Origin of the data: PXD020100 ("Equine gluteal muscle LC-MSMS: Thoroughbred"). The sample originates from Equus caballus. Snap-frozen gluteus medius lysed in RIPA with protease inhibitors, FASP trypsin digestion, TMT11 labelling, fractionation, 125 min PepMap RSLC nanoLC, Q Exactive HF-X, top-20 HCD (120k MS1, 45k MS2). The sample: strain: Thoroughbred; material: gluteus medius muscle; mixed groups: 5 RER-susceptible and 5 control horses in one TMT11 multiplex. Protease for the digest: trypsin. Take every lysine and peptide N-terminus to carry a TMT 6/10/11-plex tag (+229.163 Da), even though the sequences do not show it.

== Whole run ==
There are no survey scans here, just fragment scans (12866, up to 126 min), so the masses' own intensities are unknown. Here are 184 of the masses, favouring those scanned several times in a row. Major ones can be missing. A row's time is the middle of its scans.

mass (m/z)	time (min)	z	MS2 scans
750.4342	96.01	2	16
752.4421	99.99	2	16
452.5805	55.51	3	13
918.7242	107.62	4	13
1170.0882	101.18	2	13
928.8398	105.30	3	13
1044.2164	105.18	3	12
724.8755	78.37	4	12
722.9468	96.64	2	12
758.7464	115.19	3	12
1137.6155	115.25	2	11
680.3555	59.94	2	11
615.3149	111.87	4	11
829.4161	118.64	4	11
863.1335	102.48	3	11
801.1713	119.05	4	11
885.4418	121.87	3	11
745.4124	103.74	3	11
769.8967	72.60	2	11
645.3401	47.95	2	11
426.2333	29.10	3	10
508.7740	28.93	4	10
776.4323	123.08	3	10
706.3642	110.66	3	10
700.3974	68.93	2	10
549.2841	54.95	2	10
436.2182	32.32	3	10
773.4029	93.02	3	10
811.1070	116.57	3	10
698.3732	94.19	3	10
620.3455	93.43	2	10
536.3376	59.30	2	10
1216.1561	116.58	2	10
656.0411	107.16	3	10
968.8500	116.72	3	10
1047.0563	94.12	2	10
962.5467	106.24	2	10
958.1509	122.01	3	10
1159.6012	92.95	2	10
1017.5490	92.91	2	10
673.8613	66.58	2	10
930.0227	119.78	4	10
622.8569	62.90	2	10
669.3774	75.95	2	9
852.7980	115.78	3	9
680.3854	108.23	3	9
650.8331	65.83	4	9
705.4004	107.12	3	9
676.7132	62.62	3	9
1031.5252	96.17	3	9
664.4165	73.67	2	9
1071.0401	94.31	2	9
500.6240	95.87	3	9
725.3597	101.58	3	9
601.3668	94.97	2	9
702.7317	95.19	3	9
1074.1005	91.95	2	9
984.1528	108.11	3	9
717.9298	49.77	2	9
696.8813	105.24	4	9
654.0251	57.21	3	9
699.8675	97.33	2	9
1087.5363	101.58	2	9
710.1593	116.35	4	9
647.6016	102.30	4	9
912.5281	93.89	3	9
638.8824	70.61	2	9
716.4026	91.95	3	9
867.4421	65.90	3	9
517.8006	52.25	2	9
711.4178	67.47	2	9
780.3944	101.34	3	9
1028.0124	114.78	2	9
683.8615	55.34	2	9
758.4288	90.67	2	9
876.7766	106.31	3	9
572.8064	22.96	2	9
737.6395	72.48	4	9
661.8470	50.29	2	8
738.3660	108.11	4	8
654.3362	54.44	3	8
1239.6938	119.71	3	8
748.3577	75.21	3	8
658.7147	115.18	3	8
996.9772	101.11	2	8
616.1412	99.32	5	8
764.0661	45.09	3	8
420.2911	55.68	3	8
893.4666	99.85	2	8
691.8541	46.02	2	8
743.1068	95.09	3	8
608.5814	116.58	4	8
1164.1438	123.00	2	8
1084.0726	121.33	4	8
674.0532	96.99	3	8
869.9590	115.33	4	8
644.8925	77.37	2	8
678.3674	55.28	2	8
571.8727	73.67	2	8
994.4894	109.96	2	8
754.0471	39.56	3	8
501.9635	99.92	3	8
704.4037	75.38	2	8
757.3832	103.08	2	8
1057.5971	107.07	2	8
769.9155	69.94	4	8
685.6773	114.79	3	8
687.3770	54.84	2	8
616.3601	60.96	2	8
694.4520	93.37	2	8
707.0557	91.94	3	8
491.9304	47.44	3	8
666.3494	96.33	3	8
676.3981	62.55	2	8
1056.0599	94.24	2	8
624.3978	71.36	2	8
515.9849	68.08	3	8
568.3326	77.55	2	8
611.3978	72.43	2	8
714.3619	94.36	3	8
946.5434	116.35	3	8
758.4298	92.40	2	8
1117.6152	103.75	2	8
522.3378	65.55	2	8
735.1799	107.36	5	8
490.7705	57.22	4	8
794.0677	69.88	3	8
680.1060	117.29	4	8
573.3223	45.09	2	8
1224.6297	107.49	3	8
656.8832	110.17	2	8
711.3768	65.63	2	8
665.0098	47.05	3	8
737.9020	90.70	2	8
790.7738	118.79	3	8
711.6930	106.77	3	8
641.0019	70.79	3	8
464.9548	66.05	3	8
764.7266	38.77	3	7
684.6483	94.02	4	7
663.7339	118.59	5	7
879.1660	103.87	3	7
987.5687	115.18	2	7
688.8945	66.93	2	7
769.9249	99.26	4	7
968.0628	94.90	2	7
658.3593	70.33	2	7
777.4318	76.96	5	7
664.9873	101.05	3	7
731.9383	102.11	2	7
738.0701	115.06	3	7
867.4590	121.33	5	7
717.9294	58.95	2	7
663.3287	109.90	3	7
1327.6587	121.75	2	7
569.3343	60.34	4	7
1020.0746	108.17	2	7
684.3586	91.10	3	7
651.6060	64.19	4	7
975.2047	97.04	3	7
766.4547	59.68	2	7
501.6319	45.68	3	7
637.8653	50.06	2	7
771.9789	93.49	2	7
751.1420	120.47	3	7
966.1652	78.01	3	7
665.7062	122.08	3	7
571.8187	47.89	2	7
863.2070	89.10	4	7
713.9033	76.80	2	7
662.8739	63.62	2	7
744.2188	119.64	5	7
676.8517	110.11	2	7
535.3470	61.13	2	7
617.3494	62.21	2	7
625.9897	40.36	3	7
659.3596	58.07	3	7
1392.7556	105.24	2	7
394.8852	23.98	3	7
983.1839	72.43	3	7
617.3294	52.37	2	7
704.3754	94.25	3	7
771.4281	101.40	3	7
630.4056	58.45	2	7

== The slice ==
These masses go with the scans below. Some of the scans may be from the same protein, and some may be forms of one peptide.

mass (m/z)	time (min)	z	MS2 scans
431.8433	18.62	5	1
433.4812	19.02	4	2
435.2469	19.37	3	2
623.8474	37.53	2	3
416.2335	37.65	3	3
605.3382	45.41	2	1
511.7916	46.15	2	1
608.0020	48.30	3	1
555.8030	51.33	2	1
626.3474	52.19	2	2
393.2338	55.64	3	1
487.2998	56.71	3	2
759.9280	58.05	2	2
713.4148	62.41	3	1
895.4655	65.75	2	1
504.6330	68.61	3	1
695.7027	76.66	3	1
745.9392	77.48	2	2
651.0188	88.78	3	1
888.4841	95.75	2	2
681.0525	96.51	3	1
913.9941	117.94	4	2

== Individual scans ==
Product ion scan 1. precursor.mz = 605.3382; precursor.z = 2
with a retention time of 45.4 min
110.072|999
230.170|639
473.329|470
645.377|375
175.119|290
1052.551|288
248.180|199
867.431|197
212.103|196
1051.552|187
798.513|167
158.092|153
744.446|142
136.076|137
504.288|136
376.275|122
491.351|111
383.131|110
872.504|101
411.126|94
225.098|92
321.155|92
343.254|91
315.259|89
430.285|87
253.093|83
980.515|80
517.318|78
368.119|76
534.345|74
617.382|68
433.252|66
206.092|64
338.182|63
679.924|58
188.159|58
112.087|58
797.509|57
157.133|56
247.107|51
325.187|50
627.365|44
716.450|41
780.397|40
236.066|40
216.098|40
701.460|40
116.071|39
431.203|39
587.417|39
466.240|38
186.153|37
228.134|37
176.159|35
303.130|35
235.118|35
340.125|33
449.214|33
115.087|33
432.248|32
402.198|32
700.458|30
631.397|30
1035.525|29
Candidate: LSSQVQYR, 99%
Fragment ions: 112.087 -> imm. R-NH3, 136.076 -> imm. Y, 158.092 -> y1-NH3, 175.119 -> y1, 230.170 -> whole tag, 303.130 -> int SSQ, 315.259 -> a1, 321.155 -> y2-NH3, 338.182 -> y2, 343.254 -> b1, 402.198 -> int SSQV, 430.285 -> b2, 449.214 -> y3-NH3, 466.240 -> y3, 517.318 -> b3, 617.382 -> a4, 627.365 -> b4-H2O, 645.377 -> b4, 716.450 -> a5, 744.446 -> b5, 780.397 -> y6, 867.431 -> y7, 872.504 -> b6

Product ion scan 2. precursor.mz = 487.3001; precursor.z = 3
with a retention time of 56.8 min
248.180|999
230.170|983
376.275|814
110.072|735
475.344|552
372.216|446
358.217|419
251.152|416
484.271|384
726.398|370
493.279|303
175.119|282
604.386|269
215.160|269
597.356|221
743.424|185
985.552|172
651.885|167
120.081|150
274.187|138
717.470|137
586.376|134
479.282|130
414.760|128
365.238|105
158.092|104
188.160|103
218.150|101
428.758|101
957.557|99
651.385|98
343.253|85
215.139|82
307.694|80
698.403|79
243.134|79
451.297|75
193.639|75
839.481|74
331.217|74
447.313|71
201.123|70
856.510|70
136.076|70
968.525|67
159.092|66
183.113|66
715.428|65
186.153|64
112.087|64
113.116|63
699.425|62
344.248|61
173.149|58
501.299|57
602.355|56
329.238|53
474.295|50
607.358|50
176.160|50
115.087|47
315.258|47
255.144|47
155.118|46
Candidate: RDLELEVK, 99%
Fragment ions: 112.087 -> imm. R-NH3, 193.639 -> b1(2+), 215.139 -> int LE-CO, 230.170 -> whole tag, 243.134 -> int LE, 251.152 -> b2(2+), 307.694 -> b3(2+), 372.216 -> b4(2+), 376.275 -> y1, 428.758 -> b5(2+), 475.344 -> y2, 484.271 -> b2-NH3, 493.279 -> b6(2+), 501.299 -> b2, 586.376 -> y3-H2O, 597.356 -> b3-NH3, 604.386 -> y3, 715.428 -> a4, 717.470 -> y4, 726.398 -> b4-NH3, 743.424 -> b4, 839.481 -> b5-NH3, 856.510 -> b5, 957.557 -> a6, 968.525 -> b6-NH3, 985.552 -> b6

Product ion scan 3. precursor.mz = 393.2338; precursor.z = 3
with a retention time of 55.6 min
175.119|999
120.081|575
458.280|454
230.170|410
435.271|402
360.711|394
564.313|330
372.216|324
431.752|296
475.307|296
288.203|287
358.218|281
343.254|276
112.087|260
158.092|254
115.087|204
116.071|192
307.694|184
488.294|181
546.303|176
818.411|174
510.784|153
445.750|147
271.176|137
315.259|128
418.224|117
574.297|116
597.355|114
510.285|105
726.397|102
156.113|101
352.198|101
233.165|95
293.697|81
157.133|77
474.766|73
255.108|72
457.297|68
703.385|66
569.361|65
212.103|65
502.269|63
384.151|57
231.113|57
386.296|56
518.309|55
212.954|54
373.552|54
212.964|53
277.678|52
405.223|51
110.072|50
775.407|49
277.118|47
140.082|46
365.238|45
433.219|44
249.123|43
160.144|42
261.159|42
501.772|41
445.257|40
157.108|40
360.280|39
Candidate: LDREFLR, 99%
Fragment ions: 112.087 -> imm. R-NH3, 120.081 -> imm. F, 157.108 -> y1-H2O, 158.092 -> y1-NH3, 175.119 -> y1, 230.170 -> whole tag, 233.165 -> int FL-CO, 249.123 -> int EF-CO, 261.159 -> int FL, 271.176 -> y2-NH3, 277.118 -> int EF, 288.203 -> y2, 307.694 -> b3(2+), 315.259 -> a1, 343.254 -> b1, 352.198 -> y5-NH3(2+), 360.711 -> y5(2+), 372.216 -> b4(2+), 418.224 -> y6(2+), 433.219 -> int REF, 435.271 -> y3, 445.750 -> b5(2+), 458.280 -> b2, 546.303 -> y4-H2O, 564.313 -> y4, 597.355 -> b3-NH3, 703.385 -> y5-NH3, 726.397 -> b4-NH3, 818.411 -> y6-NH3

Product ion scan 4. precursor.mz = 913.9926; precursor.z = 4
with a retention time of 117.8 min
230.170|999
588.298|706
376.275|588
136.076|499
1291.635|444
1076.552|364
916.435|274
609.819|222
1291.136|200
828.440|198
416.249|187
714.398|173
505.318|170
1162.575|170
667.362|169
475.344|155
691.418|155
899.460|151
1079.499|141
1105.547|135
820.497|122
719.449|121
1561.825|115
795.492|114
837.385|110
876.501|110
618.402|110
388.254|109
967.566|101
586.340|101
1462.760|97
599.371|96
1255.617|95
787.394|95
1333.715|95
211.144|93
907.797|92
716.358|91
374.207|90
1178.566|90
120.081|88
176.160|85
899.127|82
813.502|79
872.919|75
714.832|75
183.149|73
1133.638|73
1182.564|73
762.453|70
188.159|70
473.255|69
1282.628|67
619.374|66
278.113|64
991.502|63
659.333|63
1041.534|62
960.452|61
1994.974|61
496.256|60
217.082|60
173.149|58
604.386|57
Candidate: ENLQNYNLVTDTPLYVTALQSGINASEVK, 90%
Fragment ions: 136.076 -> imm. Y, 230.170 -> whole tag, 374.207 -> int PLY, 376.275 -> y1, 473.255 -> b2, 475.344 -> y2, 586.340 -> b3, 604.386 -> y3, 691.418 -> y4, 714.398 -> b4, 762.453 -> y5, 828.440 -> b5, 876.501 -> y6, 991.502 -> b6, 1105.547 -> b7, 1133.638 -> y9

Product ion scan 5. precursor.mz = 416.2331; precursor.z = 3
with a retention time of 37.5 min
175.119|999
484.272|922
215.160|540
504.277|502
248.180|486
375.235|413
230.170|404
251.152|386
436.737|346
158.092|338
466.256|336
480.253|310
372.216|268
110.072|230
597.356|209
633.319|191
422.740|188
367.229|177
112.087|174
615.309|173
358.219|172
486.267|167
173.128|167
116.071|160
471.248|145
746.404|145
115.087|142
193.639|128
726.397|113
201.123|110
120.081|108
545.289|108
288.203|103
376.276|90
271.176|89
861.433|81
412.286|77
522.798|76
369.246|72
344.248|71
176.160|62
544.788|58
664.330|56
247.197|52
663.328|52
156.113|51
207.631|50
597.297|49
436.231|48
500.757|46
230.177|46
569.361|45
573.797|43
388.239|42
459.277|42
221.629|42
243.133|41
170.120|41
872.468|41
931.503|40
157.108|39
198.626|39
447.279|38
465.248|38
Candidate: RDLEESIR, 99%
Fragment ions: 112.087 -> imm. R-NH3, 157.108 -> y1-H2O, 158.092 -> y1-NH3, 173.128 -> int SI-CO, 175.119 -> y1, 193.639 -> b1(2+), 201.123 -> int SI, 230.170 -> whole tag, 243.133 -> int LE, 251.152 -> b2(2+), 271.176 -> y2-NH3, 288.203 -> y2, 372.216 -> b4(2+), 375.235 -> y3, 436.737 -> b5(2+), 471.248 -> b6-H2O(2+), 480.253 -> b6(2+), 484.272 -> b2-NH3, 486.267 -> y4-H2O, 504.277 -> y4, 597.356 -> b3-NH3, 615.309 -> y5-H2O, 633.319 -> y5, 726.397 -> b4-NH3, 746.404 -> y6, 861.433 -> y7, 872.468 -> b5

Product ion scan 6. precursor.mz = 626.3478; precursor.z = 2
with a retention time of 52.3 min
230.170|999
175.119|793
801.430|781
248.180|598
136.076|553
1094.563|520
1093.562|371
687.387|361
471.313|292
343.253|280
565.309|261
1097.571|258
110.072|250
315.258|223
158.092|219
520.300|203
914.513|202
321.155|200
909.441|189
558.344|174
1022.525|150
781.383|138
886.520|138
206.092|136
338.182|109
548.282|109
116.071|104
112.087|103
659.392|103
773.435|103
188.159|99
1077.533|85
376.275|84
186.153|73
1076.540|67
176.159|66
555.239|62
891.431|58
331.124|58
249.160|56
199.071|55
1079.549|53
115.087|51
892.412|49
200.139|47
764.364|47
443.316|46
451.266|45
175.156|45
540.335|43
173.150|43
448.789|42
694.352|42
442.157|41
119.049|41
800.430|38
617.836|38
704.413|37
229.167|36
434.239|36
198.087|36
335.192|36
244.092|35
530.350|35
Candidate: LQSENLYR, 99%
Fragment ions: 112.087 -> imm. R-NH3, 136.076 -> imm. Y, 158.092 -> y1-NH3, 175.119 -> y1, 230.170 -> whole tag, 244.092 -> int EN, 315.258 -> a1, 321.155 -> y2-NH3, 331.124 -> int SEN, 338.182 -> y2, 343.253 -> b1, 434.239 -> y3-NH3, 443.316 -> a2, 451.266 -> y3, 471.313 -> b2, 530.350 -> a3, 540.335 -> b3-H2O, 548.282 -> y4-NH3, 558.344 -> b3, 565.309 -> y4, 617.836 -> prec-NH3(2+), 659.392 -> a4, 687.387 -> b4, 694.352 -> y5, 764.364 -> y6-NH3, 773.435 -> a5, 781.383 -> y6, 801.430 -> b5, 886.520 -> a6, 891.431 -> y7-H2O, 892.412 -> y7-NH3, 909.441 -> y7, 914.513 -> b6

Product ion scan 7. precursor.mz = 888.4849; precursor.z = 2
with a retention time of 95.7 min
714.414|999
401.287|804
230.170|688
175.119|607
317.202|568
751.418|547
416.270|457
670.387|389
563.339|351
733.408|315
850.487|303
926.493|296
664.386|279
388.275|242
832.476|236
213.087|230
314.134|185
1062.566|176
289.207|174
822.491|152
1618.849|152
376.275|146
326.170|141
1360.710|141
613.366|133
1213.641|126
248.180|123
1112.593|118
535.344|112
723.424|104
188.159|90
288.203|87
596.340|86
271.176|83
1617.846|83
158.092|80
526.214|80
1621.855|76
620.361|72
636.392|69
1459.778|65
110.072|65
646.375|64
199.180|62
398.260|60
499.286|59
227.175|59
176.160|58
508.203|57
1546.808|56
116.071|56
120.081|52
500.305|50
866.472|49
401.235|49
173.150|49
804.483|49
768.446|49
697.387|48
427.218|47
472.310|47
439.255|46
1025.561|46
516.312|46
Candidate: SVFTSVPDTPDLLR, 99%
Fragment ions: 120.081 -> imm. F, 158.092 -> y1-NH3, 175.119 -> y1, 199.180 -> int LL-CO, 213.087 -> int PD, 227.175 -> int LL, 230.170 -> whole tag, 271.176 -> y2-NH3, 288.203 -> y2, 289.207 -> a1, 314.134 -> int PDT, 317.202 -> b1, 326.170 -> int PDL, 388.275 -> a2, 398.260 -> b2-H2O, 401.287 -> y3, 416.270 -> b2, 427.218 -> int TPDL, 439.255 -> int PDLL, 499.286 -> y4-NH3, 516.312 -> y4, 526.214 -> int PDTPD, 535.344 -> a3, 563.339 -> b3, 596.340 -> y5-NH3, 613.366 -> y5, 636.392 -> a4, 646.375 -> b4-H2O, 664.386 -> b4, 697.387 -> y6-NH3, 714.414 -> y6, 723.424 -> a5, 733.408 -> b5-H2O, 751.418 -> b5, 822.491 -> a6, 832.476 -> b6-H2O, 850.487 -> b6, 926.493 -> y8, 1025.561 -> y9, 1062.566 -> b8, 1112.593 -> y10, 1213.641 -> y11, 1360.710 -> y12, 1459.778 -> y13

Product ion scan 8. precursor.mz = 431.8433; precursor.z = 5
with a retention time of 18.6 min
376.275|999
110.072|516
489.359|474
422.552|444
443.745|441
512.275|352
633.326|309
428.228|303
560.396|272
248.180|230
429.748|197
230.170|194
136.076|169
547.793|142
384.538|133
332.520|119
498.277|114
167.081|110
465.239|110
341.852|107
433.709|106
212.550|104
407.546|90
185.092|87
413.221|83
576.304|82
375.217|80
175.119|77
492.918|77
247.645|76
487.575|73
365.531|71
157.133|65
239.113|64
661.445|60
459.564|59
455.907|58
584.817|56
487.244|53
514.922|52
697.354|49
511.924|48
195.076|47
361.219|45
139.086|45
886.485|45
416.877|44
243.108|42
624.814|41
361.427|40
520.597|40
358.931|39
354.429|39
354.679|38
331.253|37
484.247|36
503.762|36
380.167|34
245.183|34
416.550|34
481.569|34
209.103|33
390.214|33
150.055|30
Candidate: ERPHHHAGNQTTALK, 99%
Fragment ions: 110.072 -> imm. H, 209.103 -> int HA, 230.170 -> whole tag, 243.108 -> int NQ, 245.183 -> y2(2+), 341.852 -> b6(3+), 365.531 -> b7(3+), 375.217 -> b4(2+), 376.275 -> y1, 380.167 -> int HAGN, 384.538 -> b8(3+), 422.552 -> b9(3+), 443.745 -> b5(2+), 465.239 -> b10(3+), 489.359 -> y2, 503.762 -> b6-NH3(2+), 512.275 -> b6(2+), 547.793 -> b7(2+), 560.396 -> y3, 576.304 -> b8(2+), 624.814 -> b9-NH3(2+), 633.326 -> b9(2+), 661.445 -> y4, 697.354 -> b10(2+), 886.485 -> b5

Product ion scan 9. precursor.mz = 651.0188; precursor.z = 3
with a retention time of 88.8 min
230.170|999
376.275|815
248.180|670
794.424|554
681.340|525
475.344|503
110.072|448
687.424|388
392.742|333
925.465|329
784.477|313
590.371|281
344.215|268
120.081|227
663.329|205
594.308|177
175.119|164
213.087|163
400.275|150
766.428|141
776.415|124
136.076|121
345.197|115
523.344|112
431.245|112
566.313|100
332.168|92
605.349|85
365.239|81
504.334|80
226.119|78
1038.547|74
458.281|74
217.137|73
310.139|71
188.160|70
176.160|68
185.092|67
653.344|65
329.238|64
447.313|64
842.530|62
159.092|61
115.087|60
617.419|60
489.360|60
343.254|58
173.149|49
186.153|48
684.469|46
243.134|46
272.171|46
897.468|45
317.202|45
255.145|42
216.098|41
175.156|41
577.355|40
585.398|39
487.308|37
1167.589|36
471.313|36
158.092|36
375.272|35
Candidate: SNYSIMLEPPDVK, 99%
Fragment ions: 136.076 -> imm. Y, 185.092 -> int PD-CO, 213.087 -> int PD, 230.170 -> whole tag, 243.134 -> int LE, 310.139 -> int PPD, 317.202 -> b1, 344.215 -> y4(2+), 376.275 -> y1, 392.742 -> y5(2+), 431.245 -> b2, 475.344 -> y2, 566.313 -> a3, 590.371 -> y3, 594.308 -> b3, 653.344 -> a4, 663.329 -> b4-H2O, 681.340 -> b4, 687.424 -> y4, 766.428 -> a5, 776.415 -> b5-H2O, 784.477 -> y5, 794.424 -> b5, 897.468 -> a6, 925.465 -> b6, 1038.547 -> b7, 1167.589 -> b8

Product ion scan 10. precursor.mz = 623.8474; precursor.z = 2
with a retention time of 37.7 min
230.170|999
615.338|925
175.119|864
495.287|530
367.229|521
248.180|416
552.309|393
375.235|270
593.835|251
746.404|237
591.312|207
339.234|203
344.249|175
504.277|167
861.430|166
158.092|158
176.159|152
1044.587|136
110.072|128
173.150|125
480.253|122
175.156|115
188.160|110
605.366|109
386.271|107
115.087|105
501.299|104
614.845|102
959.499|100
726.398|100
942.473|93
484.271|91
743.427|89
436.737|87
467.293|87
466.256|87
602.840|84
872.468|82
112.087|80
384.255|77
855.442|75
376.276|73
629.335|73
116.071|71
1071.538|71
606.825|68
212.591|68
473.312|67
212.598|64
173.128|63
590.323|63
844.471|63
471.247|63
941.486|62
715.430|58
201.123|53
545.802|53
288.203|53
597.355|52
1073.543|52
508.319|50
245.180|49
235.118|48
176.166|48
Same neutral mass as scan 5, in a different charge state and at about the same time. Recurring here: scan 5's b5(2+), b6(2+), y1, y2, y3, y4, y6 and y7.
Candidate: RDLEESIR, 99%
Fragment ions: 112.087 -> imm. R-NH3, 158.092 -> y1-NH3, 173.128 -> int SI-CO, 175.119 -> y1, 201.123 -> int SI, 230.170 -> whole tag, 288.203 -> y2, 375.235 -> y3, 386.271 -> b1, 436.737 -> b5(2+), 471.247 -> b6-H2O(2+), 480.253 -> b6(2+), 484.271 -> b2-NH3, 501.299 -> b2, 504.277 -> y4, 597.355 -> b3-NH3, 614.845 -> prec-H2O(2+), 615.338 -> prec-NH3(2+), 715.430 -> a4, 726.398 -> b4-NH3, 743.427 -> b4, 746.404 -> y6, 844.471 -> a5, 855.442 -> b5-NH3, 861.430 -> y7, 872.468 -> b5, 941.486 -> b6-H2O, 942.473 -> b6-NH3, 959.499 -> b6

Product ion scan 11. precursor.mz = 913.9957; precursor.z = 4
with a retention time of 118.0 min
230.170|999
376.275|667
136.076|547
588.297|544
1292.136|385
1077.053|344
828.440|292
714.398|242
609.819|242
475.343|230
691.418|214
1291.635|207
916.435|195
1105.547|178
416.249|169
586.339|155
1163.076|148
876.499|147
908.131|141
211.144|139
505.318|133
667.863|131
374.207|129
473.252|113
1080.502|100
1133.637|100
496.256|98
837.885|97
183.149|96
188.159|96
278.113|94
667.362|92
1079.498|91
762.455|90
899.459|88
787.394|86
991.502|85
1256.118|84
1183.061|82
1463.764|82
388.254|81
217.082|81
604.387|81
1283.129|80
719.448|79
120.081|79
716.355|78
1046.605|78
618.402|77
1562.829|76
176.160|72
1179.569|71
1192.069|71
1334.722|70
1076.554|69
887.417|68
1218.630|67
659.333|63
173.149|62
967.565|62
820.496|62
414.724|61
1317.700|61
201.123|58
The same precursor as scan 4 and at about the same time. Recurring here: scan 4's b7, y1, y2, y3, y4, y5, y6 and y9.
Candidate: ENLQNYNLVTDTPLYVTALQSGINASEVK, 90%
Fragment ions: 136.076 -> imm. Y, 230.170 -> whole tag, 374.207 -> int PLY, 376.275 -> y1, 473.252 -> b2, 475.343 -> y2, 586.339 -> b3, 604.387 -> y3, 691.418 -> y4, 714.398 -> b4, 762.455 -> y5, 828.440 -> b5, 876.499 -> y6, 991.502 -> b6, 1046.605 -> y8, 1105.547 -> b7, 1133.637 -> y9, 1218.630 -> b8, 1317.700 -> b9

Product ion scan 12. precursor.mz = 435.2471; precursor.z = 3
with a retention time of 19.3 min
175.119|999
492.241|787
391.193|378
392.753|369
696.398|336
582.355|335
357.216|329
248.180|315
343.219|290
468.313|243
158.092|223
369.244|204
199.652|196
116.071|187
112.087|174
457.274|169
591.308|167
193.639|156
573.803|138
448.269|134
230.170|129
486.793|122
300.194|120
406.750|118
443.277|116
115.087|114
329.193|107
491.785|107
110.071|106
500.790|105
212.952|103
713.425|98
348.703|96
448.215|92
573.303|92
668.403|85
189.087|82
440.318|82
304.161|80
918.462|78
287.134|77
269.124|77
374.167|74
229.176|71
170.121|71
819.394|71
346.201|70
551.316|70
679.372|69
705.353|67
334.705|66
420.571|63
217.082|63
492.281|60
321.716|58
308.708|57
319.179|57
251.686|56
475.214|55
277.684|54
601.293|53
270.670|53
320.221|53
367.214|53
Candidate: RVNNVTSER, 99%
Fragment ions: 112.087 -> imm. R-NH3, 158.092 -> y1-NH3, 175.119 -> y1, 189.087 -> int TS, 193.639 -> b1(2+), 217.082 -> int SE, 230.170 -> whole tag, 287.134 -> y2-NH3, 300.194 -> b3(2+), 304.161 -> y2, 348.703 -> b4-NH3(2+), 357.216 -> b4(2+), 374.167 -> y3-NH3, 391.193 -> y3, 406.750 -> b5(2+), 448.269 -> b6-H2O(2+), 457.274 -> b6(2+), 468.313 -> b2-NH3, 475.214 -> y4-NH3, 491.785 -> b7-H2O(2+), 492.241 -> y4, 492.281 -> b7-NH3(2+), 500.790 -> b7(2+), 573.303 -> y5-H2O, 582.355 -> b3-NH3, 591.308 -> y5, 696.398 -> b4-NH3, 705.353 -> y6, 713.425 -> b4, 819.394 -> y7, 918.462 -> y8

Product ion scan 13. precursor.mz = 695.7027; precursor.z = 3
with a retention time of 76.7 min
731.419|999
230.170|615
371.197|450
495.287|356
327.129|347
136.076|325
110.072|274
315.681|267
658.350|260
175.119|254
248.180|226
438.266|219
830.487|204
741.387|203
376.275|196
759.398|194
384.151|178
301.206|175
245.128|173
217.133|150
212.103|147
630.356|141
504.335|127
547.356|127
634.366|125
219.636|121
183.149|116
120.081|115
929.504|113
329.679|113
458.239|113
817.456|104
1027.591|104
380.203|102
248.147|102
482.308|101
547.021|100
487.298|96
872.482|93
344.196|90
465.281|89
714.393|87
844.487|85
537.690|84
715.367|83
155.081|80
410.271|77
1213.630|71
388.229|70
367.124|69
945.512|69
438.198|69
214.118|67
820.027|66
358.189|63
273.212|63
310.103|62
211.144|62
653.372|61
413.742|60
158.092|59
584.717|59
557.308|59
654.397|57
Candidate: AHGYTLGPNDVPFVNVR, 99%
Fragment ions: 110.072 -> imm. H, 120.081 -> imm. F, 136.076 -> imm. Y, 155.081 -> int GP, 158.092 -> y1-NH3, 175.119 -> y1, 212.103 -> int PN, 214.118 -> int VN, 217.133 -> int PF-CO, 219.636 -> b2(2+), 230.170 -> whole tag, 245.128 -> int PF, 248.147 -> b3(2+), 273.212 -> a1, 301.206 -> b1, 327.129 -> int PND, 329.679 -> b4(2+), 344.196 -> int VPF, 380.203 -> b5(2+), 384.151 -> int GPND, 388.229 -> y3, 410.271 -> a2, 438.266 -> b2, 458.239 -> int PFVN, 487.298 -> y4, 495.287 -> b3, 557.308 -> int PFVNV, 630.356 -> a4, 634.366 -> y5, 658.350 -> b4, 731.419 -> y6, 741.387 -> b5-H2O, 759.398 -> b5, 830.487 -> y7, 844.487 -> a6, 872.482 -> b6, 929.504 -> b7, 945.512 -> y8, 1213.630 -> y11

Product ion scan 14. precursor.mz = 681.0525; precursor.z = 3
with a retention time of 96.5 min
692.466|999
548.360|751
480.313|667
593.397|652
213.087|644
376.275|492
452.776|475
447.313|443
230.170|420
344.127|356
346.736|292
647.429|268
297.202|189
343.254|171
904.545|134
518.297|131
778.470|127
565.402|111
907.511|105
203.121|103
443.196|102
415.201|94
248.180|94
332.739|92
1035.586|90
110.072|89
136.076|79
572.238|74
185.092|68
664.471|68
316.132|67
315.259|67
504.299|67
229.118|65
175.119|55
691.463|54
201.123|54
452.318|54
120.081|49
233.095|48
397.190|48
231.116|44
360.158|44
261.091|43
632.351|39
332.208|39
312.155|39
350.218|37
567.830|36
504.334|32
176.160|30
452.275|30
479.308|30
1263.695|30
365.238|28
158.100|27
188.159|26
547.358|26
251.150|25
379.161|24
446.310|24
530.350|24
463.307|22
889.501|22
Candidate: IHIVPDMVEMVTAK, 99%
Fragment ions: 110.072 -> imm. H, 185.092 -> int PD-CO, 201.123 -> int VT, 203.121 -> int MV-CO, 213.087 -> int PD, 229.118 -> int VE, 230.170 -> whole tag, 231.116 -> int MV, 233.095 -> int EM-CO, 251.150 -> int HI, 261.091 -> int EM, 297.202 -> b3(2+), 312.155 -> int VPD, 315.259 -> a1, 343.254 -> b1, 344.127 -> int PDM, 346.736 -> b4(2+), 350.218 -> int HIV, 360.158 -> int MVE, 376.275 -> y1, 443.196 -> int VPDM, 447.313 -> y2, 452.318 -> a2, 452.776 -> b6(2+), 480.313 -> b2, 518.297 -> b7(2+), 530.350 -> y3-H2O, 548.360 -> y3, 565.402 -> a3, 567.830 -> b8(2+), 572.238 -> int PDMVE, 593.397 -> b3, 632.351 -> b9(2+), 647.429 -> y4, 664.471 -> a4, 692.466 -> b4, 778.470 -> y5, 889.501 -> y6-H2O, 904.545 -> b6, 907.511 -> y6, 1035.586 -> b7, 1263.695 -> b9

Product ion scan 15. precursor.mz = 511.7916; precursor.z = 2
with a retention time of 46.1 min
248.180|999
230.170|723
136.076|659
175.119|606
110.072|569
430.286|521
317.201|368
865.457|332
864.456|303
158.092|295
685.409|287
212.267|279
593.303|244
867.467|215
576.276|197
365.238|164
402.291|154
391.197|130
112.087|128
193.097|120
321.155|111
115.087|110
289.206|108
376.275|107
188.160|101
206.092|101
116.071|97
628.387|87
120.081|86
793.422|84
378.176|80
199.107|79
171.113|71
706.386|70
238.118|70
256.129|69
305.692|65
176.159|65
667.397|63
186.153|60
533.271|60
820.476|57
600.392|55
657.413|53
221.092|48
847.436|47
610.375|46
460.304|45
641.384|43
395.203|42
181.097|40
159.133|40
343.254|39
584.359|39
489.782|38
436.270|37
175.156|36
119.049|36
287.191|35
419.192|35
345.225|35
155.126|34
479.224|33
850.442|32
Candidate: SLPTGYR, 99%
Fragment ions: 112.087 -> imm. R-NH3, 136.076 -> imm. Y, 158.092 -> y1-NH3, 175.119 -> y1, 230.170 -> whole tag, 238.118 -> int PTG-H2O, 256.129 -> int PTG, 289.206 -> a1, 317.201 -> b1, 321.155 -> y2-NH3, 378.176 -> y3-NH3, 395.203 -> y3, 402.291 -> a2, 419.192 -> int PTGY, 430.286 -> b2, 479.224 -> y4-NH3, 576.276 -> y5-NH3, 593.303 -> y5, 600.392 -> a4, 610.375 -> b4-H2O, 628.387 -> b4, 657.413 -> a5, 667.397 -> b5-H2O, 685.409 -> b5, 706.386 -> y6

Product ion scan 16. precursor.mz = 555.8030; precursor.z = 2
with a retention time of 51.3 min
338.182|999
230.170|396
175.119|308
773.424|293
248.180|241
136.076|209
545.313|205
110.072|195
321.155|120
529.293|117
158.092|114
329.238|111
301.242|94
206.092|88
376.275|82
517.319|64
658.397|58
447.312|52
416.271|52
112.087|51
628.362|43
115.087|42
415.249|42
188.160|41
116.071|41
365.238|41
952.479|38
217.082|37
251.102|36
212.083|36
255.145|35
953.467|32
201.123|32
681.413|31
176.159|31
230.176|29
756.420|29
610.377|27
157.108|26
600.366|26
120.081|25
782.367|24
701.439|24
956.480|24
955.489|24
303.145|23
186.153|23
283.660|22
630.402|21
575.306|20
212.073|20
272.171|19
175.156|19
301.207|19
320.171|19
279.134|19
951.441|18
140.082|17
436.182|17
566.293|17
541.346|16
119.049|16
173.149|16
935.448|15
Candidate: VSEIDYR, 99%
Fragment ions: 112.087 -> imm. R-NH3, 136.076 -> imm. Y, 157.108 -> y1-H2O, 158.092 -> y1-NH3, 175.119 -> y1, 217.082 -> int SE, 230.170 -> whole tag, 301.242 -> a1, 320.171 -> y2-H2O, 321.155 -> y2-NH3, 329.238 -> b1, 338.182 -> y2, 416.271 -> b2, 436.182 -> y3-NH3, 517.319 -> a3, 545.313 -> b3, 566.293 -> y4, 630.402 -> a4, 658.397 -> b4, 773.424 -> b5, 782.367 -> y6

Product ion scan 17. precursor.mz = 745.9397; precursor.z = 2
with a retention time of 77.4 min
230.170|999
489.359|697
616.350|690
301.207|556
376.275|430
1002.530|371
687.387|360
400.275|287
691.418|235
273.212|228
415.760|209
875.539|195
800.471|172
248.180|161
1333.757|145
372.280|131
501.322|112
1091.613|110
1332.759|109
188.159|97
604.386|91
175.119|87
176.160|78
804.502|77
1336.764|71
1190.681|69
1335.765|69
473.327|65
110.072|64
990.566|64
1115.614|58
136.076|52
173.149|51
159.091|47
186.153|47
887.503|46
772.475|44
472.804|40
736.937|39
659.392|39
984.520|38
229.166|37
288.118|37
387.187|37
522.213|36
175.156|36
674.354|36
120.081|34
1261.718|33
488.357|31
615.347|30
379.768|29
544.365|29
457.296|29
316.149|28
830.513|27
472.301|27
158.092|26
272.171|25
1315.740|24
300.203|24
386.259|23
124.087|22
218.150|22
Candidate: AVTDAISDIK, 99%
Fragment ions: 230.170 -> whole tag, 273.212 -> a1, 288.118 -> int TDA, 301.207 -> b1, 316.149 -> int VTD, 372.280 -> a2, 376.275 -> y1, 387.187 -> int VTDA, 400.275 -> b2, 473.327 -> a3, 489.359 -> y2, 501.322 -> b3, 604.386 -> y3, 616.350 -> b4, 659.392 -> a5, 687.387 -> b5, 691.418 -> y4, 736.937 -> prec-H2O(2+), 772.475 -> a6, 800.471 -> b6, 804.502 -> y5, 875.539 -> y6, 887.503 -> b7, 984.520 -> b8-H2O, 990.566 -> y7, 1002.530 -> b8, 1091.613 -> y8, 1115.614 -> b9, 1190.681 -> y9

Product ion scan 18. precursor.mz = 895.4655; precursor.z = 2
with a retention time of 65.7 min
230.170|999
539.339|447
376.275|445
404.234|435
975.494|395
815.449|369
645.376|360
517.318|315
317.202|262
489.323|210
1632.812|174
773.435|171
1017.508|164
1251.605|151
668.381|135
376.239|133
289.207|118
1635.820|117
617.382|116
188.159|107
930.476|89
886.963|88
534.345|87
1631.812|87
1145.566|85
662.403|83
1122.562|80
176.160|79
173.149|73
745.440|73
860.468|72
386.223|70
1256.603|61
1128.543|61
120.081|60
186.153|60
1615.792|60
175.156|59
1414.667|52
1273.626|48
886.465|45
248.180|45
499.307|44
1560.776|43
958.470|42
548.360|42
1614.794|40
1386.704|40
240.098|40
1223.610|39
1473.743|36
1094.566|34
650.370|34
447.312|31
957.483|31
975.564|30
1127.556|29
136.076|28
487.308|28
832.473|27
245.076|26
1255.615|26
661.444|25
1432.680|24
Candidate: SSLQQSDFEYK, 99%
Fragment ions: 120.081 -> imm. F, 136.076 -> imm. Y, 230.170 -> whole tag, 289.207 -> a1, 317.202 -> b1, 376.239 -> a2, 376.275 -> y1, 386.223 -> b2-H2O, 404.234 -> b2, 489.323 -> a3, 499.307 -> b3-H2O, 517.318 -> b3, 539.339 -> y2, 617.382 -> a4, 645.376 -> b4, 650.370 -> y3-H2O, 668.381 -> y3, 745.440 -> a5, 773.435 -> b5, 815.449 -> y4, 832.473 -> a6, 860.468 -> b6, 886.465 -> prec-H2O(2+), 886.963 -> prec-NH3(2+), 930.476 -> y5, 957.483 -> b7-H2O, 958.470 -> b7-NH3, 975.494 -> b7, 1017.508 -> y6, 1094.566 -> a8, 1122.562 -> b8, 1127.556 -> y7-H2O, 1128.543 -> y7-NH3, 1145.566 -> y7, 1223.610 -> a9, 1251.605 -> b9, 1255.615 -> y8-H2O, 1256.603 -> y8-NH3, 1273.626 -> y8, 1386.704 -> y9, 1414.667 -> b10, 1473.743 -> y10

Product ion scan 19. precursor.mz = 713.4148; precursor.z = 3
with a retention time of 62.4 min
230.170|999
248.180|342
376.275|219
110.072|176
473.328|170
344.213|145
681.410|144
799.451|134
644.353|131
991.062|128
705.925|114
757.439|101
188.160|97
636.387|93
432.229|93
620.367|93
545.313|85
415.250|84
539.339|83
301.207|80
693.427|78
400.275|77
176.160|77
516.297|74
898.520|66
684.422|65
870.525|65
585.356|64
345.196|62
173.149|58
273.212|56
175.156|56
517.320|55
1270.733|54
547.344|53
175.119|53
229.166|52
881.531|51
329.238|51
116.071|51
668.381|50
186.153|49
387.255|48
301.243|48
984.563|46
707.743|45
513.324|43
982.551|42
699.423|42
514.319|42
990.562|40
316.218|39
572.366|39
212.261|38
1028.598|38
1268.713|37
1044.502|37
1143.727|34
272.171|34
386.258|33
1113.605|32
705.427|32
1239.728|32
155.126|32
Candidate: NATQILNEKEYK, 99%
Fragment ions: 230.170 -> whole tag, 316.218 -> a1, 344.213 -> b1, 376.275 -> y1, 387.255 -> a2, 415.250 -> b2, 513.324 -> y4(2+), 516.297 -> b3, 539.339 -> y2, 644.353 -> b4, 668.381 -> y3, 707.743 -> prec-NH3(3+), 757.439 -> b5, 870.525 -> b6, 984.563 -> b7, 1113.605 -> b8, 1268.713 -> y6

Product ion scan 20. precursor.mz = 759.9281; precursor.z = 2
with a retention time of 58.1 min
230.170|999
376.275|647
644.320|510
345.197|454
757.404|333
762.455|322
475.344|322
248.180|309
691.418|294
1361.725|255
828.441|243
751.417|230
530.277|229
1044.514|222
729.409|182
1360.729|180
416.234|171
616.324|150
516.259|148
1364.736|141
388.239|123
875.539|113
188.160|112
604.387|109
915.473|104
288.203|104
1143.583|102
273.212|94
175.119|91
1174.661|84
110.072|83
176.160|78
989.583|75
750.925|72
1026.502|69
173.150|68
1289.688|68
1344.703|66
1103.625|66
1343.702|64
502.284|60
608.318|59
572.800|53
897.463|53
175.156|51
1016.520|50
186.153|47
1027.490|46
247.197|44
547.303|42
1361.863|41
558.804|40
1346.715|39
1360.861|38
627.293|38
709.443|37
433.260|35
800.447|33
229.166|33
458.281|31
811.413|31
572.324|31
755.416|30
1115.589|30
Candidate: DANNLASEVK, 99%
Fragment ions: 230.170 -> whole tag, 345.197 -> b1, 376.275 -> y1, 388.239 -> a2, 416.234 -> b2, 475.344 -> y2, 502.284 -> a3, 530.277 -> b3, 604.387 -> y3, 616.324 -> a4, 627.293 -> b4-NH3, 644.320 -> b4, 691.418 -> y4, 729.409 -> a5, 750.925 -> prec-H2O(2+), 751.417 -> prec-NH3(2+), 757.404 -> b5, 762.455 -> y5, 800.447 -> a6, 811.413 -> b6-NH3, 828.441 -> b6, 875.539 -> y6, 897.463 -> b7-H2O, 915.473 -> b7, 989.583 -> y7, 1016.520 -> a8, 1026.502 -> b8-H2O, 1027.490 -> b8-NH3, 1044.514 -> b8, 1103.625 -> y8, 1115.589 -> a9, 1143.583 -> b9, 1174.661 -> y9

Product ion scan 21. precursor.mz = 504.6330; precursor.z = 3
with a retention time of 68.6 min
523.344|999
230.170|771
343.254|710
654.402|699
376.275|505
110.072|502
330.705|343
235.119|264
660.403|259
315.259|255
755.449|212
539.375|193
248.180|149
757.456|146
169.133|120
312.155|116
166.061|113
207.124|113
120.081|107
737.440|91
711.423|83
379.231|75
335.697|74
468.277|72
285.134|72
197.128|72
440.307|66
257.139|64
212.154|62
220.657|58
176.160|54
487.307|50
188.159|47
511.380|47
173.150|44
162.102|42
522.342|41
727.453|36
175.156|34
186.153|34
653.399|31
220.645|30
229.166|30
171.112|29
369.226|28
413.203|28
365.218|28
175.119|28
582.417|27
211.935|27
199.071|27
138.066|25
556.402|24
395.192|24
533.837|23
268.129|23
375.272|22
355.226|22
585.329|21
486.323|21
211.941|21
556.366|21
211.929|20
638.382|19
Candidate: LPVDTPHFK, 99%
Fragment ions: 110.072 -> imm. H, 120.081 -> imm. F, 169.133 -> int PV-CO, 197.128 -> int PV, 207.124 -> int PH-CO, 230.170 -> whole tag, 235.119 -> int PH, 257.139 -> int HF-CO, 285.134 -> int HF, 312.155 -> int PVD, 315.259 -> a1, 330.705 -> y3(2+), 343.254 -> b1, 376.275 -> y1, 379.231 -> y4(2+), 413.203 -> int PVDT, 440.307 -> b2, 511.380 -> a3, 523.344 -> y2, 539.375 -> b3, 585.329 -> y8(2+), 654.402 -> b4, 660.403 -> y3, 727.453 -> a5, 737.440 -> b5-H2O, 755.449 -> b5, 757.456 -> y4

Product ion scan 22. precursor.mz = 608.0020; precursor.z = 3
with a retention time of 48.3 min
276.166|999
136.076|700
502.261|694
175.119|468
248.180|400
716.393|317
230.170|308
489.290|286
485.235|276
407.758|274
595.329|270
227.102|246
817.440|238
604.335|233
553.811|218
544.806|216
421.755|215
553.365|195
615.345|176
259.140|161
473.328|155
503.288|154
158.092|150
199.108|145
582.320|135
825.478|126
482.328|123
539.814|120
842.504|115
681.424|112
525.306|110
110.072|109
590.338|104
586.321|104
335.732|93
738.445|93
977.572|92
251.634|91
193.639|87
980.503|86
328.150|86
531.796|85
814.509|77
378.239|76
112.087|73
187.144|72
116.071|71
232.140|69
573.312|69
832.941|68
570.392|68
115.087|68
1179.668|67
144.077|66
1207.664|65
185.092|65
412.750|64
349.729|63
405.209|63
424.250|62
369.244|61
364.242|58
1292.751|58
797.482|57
Candidate: RLAQGSYTTLPETR, 99%
Fragment ions: 112.087 -> imm. R-NH3, 136.076 -> imm. Y, 158.092 -> y1-NH3, 175.119 -> y1, 193.639 -> b1(2+), 199.108 -> int PE-CO, 227.102 -> int PE, 230.170 -> whole tag, 251.634 -> y4(2+), 259.140 -> y2-NH3, 276.166 -> y2, 328.150 -> int PET, 349.729 -> b4(2+), 378.239 -> b5(2+), 405.209 -> y3, 412.750 -> b6-H2O(2+), 421.755 -> b6(2+), 482.328 -> b2-NH3, 485.235 -> y4-NH3, 502.261 -> y4, 503.288 -> b7(2+), 544.806 -> b8-H2O(2+), 553.365 -> b3-NH3, 553.811 -> b8(2+), 570.392 -> b3, 595.329 -> b9-H2O(2+), 604.335 -> b9(2+), 615.345 -> y5, 681.424 -> b4-NH3, 716.393 -> y6, 738.445 -> b5-NH3, 814.509 -> a6, 817.440 -> y7, 825.478 -> b6-NH3, 842.504 -> b6, 980.503 -> y8, 1179.668 -> a9, 1207.664 -> b9

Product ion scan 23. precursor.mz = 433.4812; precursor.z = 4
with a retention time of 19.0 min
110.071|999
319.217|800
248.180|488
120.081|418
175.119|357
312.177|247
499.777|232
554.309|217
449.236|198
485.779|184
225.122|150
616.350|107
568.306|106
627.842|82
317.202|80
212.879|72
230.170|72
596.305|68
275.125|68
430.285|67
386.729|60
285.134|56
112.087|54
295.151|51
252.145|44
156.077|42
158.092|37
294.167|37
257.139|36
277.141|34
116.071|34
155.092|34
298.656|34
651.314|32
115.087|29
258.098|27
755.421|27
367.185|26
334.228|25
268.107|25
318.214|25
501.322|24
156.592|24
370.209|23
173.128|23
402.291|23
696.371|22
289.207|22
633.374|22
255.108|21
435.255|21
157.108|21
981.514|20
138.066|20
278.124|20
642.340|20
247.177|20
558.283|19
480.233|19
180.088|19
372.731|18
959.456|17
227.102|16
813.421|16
Candidate: SIADRPEHFHHR, 99%
Fragment ions: 110.071 -> imm. H, 112.087 -> imm. R-NH3, 120.081 -> imm. F, 156.592 -> y2(2+), 157.108 -> y1-H2O, 158.092 -> y1-NH3, 175.119 -> y1, 225.122 -> y3(2+), 227.102 -> int PE, 230.170 -> whole tag, 257.139 -> int HF-CO, 275.125 -> int HH, 285.134 -> int HF, 289.207 -> a1, 294.167 -> y2-H2O, 295.151 -> y2-NH3, 298.656 -> y4(2+), 312.177 -> y2, 317.202 -> b1, 367.185 -> y5(2+), 386.729 -> b5(2+), 402.291 -> a2, 430.285 -> b2, 435.255 -> b6(2+), 449.236 -> y3, 480.233 -> y7(2+), 499.777 -> b7(2+), 501.322 -> b3, 558.283 -> y8(2+), 568.306 -> b8(2+), 596.305 -> y4, 616.350 -> b4, 651.314 -> y10(2+), 755.421 -> b5-NH3, 959.456 -> y7, 981.514 -> b7-NH3

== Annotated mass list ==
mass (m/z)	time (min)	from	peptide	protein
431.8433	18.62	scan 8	ERPHHHAGNQTTALK	NEB
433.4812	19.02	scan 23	SIADRPEHFHHR	NEB
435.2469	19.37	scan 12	RVNNVTSER	NEB
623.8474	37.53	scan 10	RDLEESIR	NEB
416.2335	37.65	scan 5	RDLEESIR	NEB
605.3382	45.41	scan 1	LSSQVQYR	NEB
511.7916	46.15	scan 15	SLPTGYR	NEB
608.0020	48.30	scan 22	RLAQGSYTTLPETR	NEB
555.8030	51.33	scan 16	VSEIDYR	NEB
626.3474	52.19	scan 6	LQSENLYR	NEB
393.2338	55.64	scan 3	LDREFLR	NEB
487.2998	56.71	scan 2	RDLELEVK	NEB
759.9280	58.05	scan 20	DANNLASEVK	NEB
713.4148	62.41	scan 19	NATQILNEKEYK	NEB
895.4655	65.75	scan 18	SSLQQSDFEYK	NEB
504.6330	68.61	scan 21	LPVDTPHFK	NEB
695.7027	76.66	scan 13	AHGYTLGPNDVPFVNVR	NEB
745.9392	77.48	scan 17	AVTDAISDIK	NEB
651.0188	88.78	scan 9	SNYSIMLEPPDVK	NEB
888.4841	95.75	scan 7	SVFTSVPDTPDLLR	NEB
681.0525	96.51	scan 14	IHIVPDMVEMVTAK	NEB
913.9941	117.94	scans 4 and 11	ENLQNYNLVTDTPLYVTALQSGINASEVK	NEB

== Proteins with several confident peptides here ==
- Scans 1, 2, 3, 4, 5, 6, 7, 8, 9, 10, 11, 12, 13, 14, 15, 16, 17, 18, 19, 20, 21, 22 and 23: 21 peptides of Nebulin (NEB, F6U1P4). These scans cover residues 5851-5879, 6000-6013, 6019-6025, 6155-6162, 6168-6183, 6206-6231, 6382-6395, 6415-6429, 6526-6547, 6785-6802, 6871-6884, 6912-6924, 7001-7008, 7034-7043, 7188-7195 and 7213-7232 of its 8067 residues.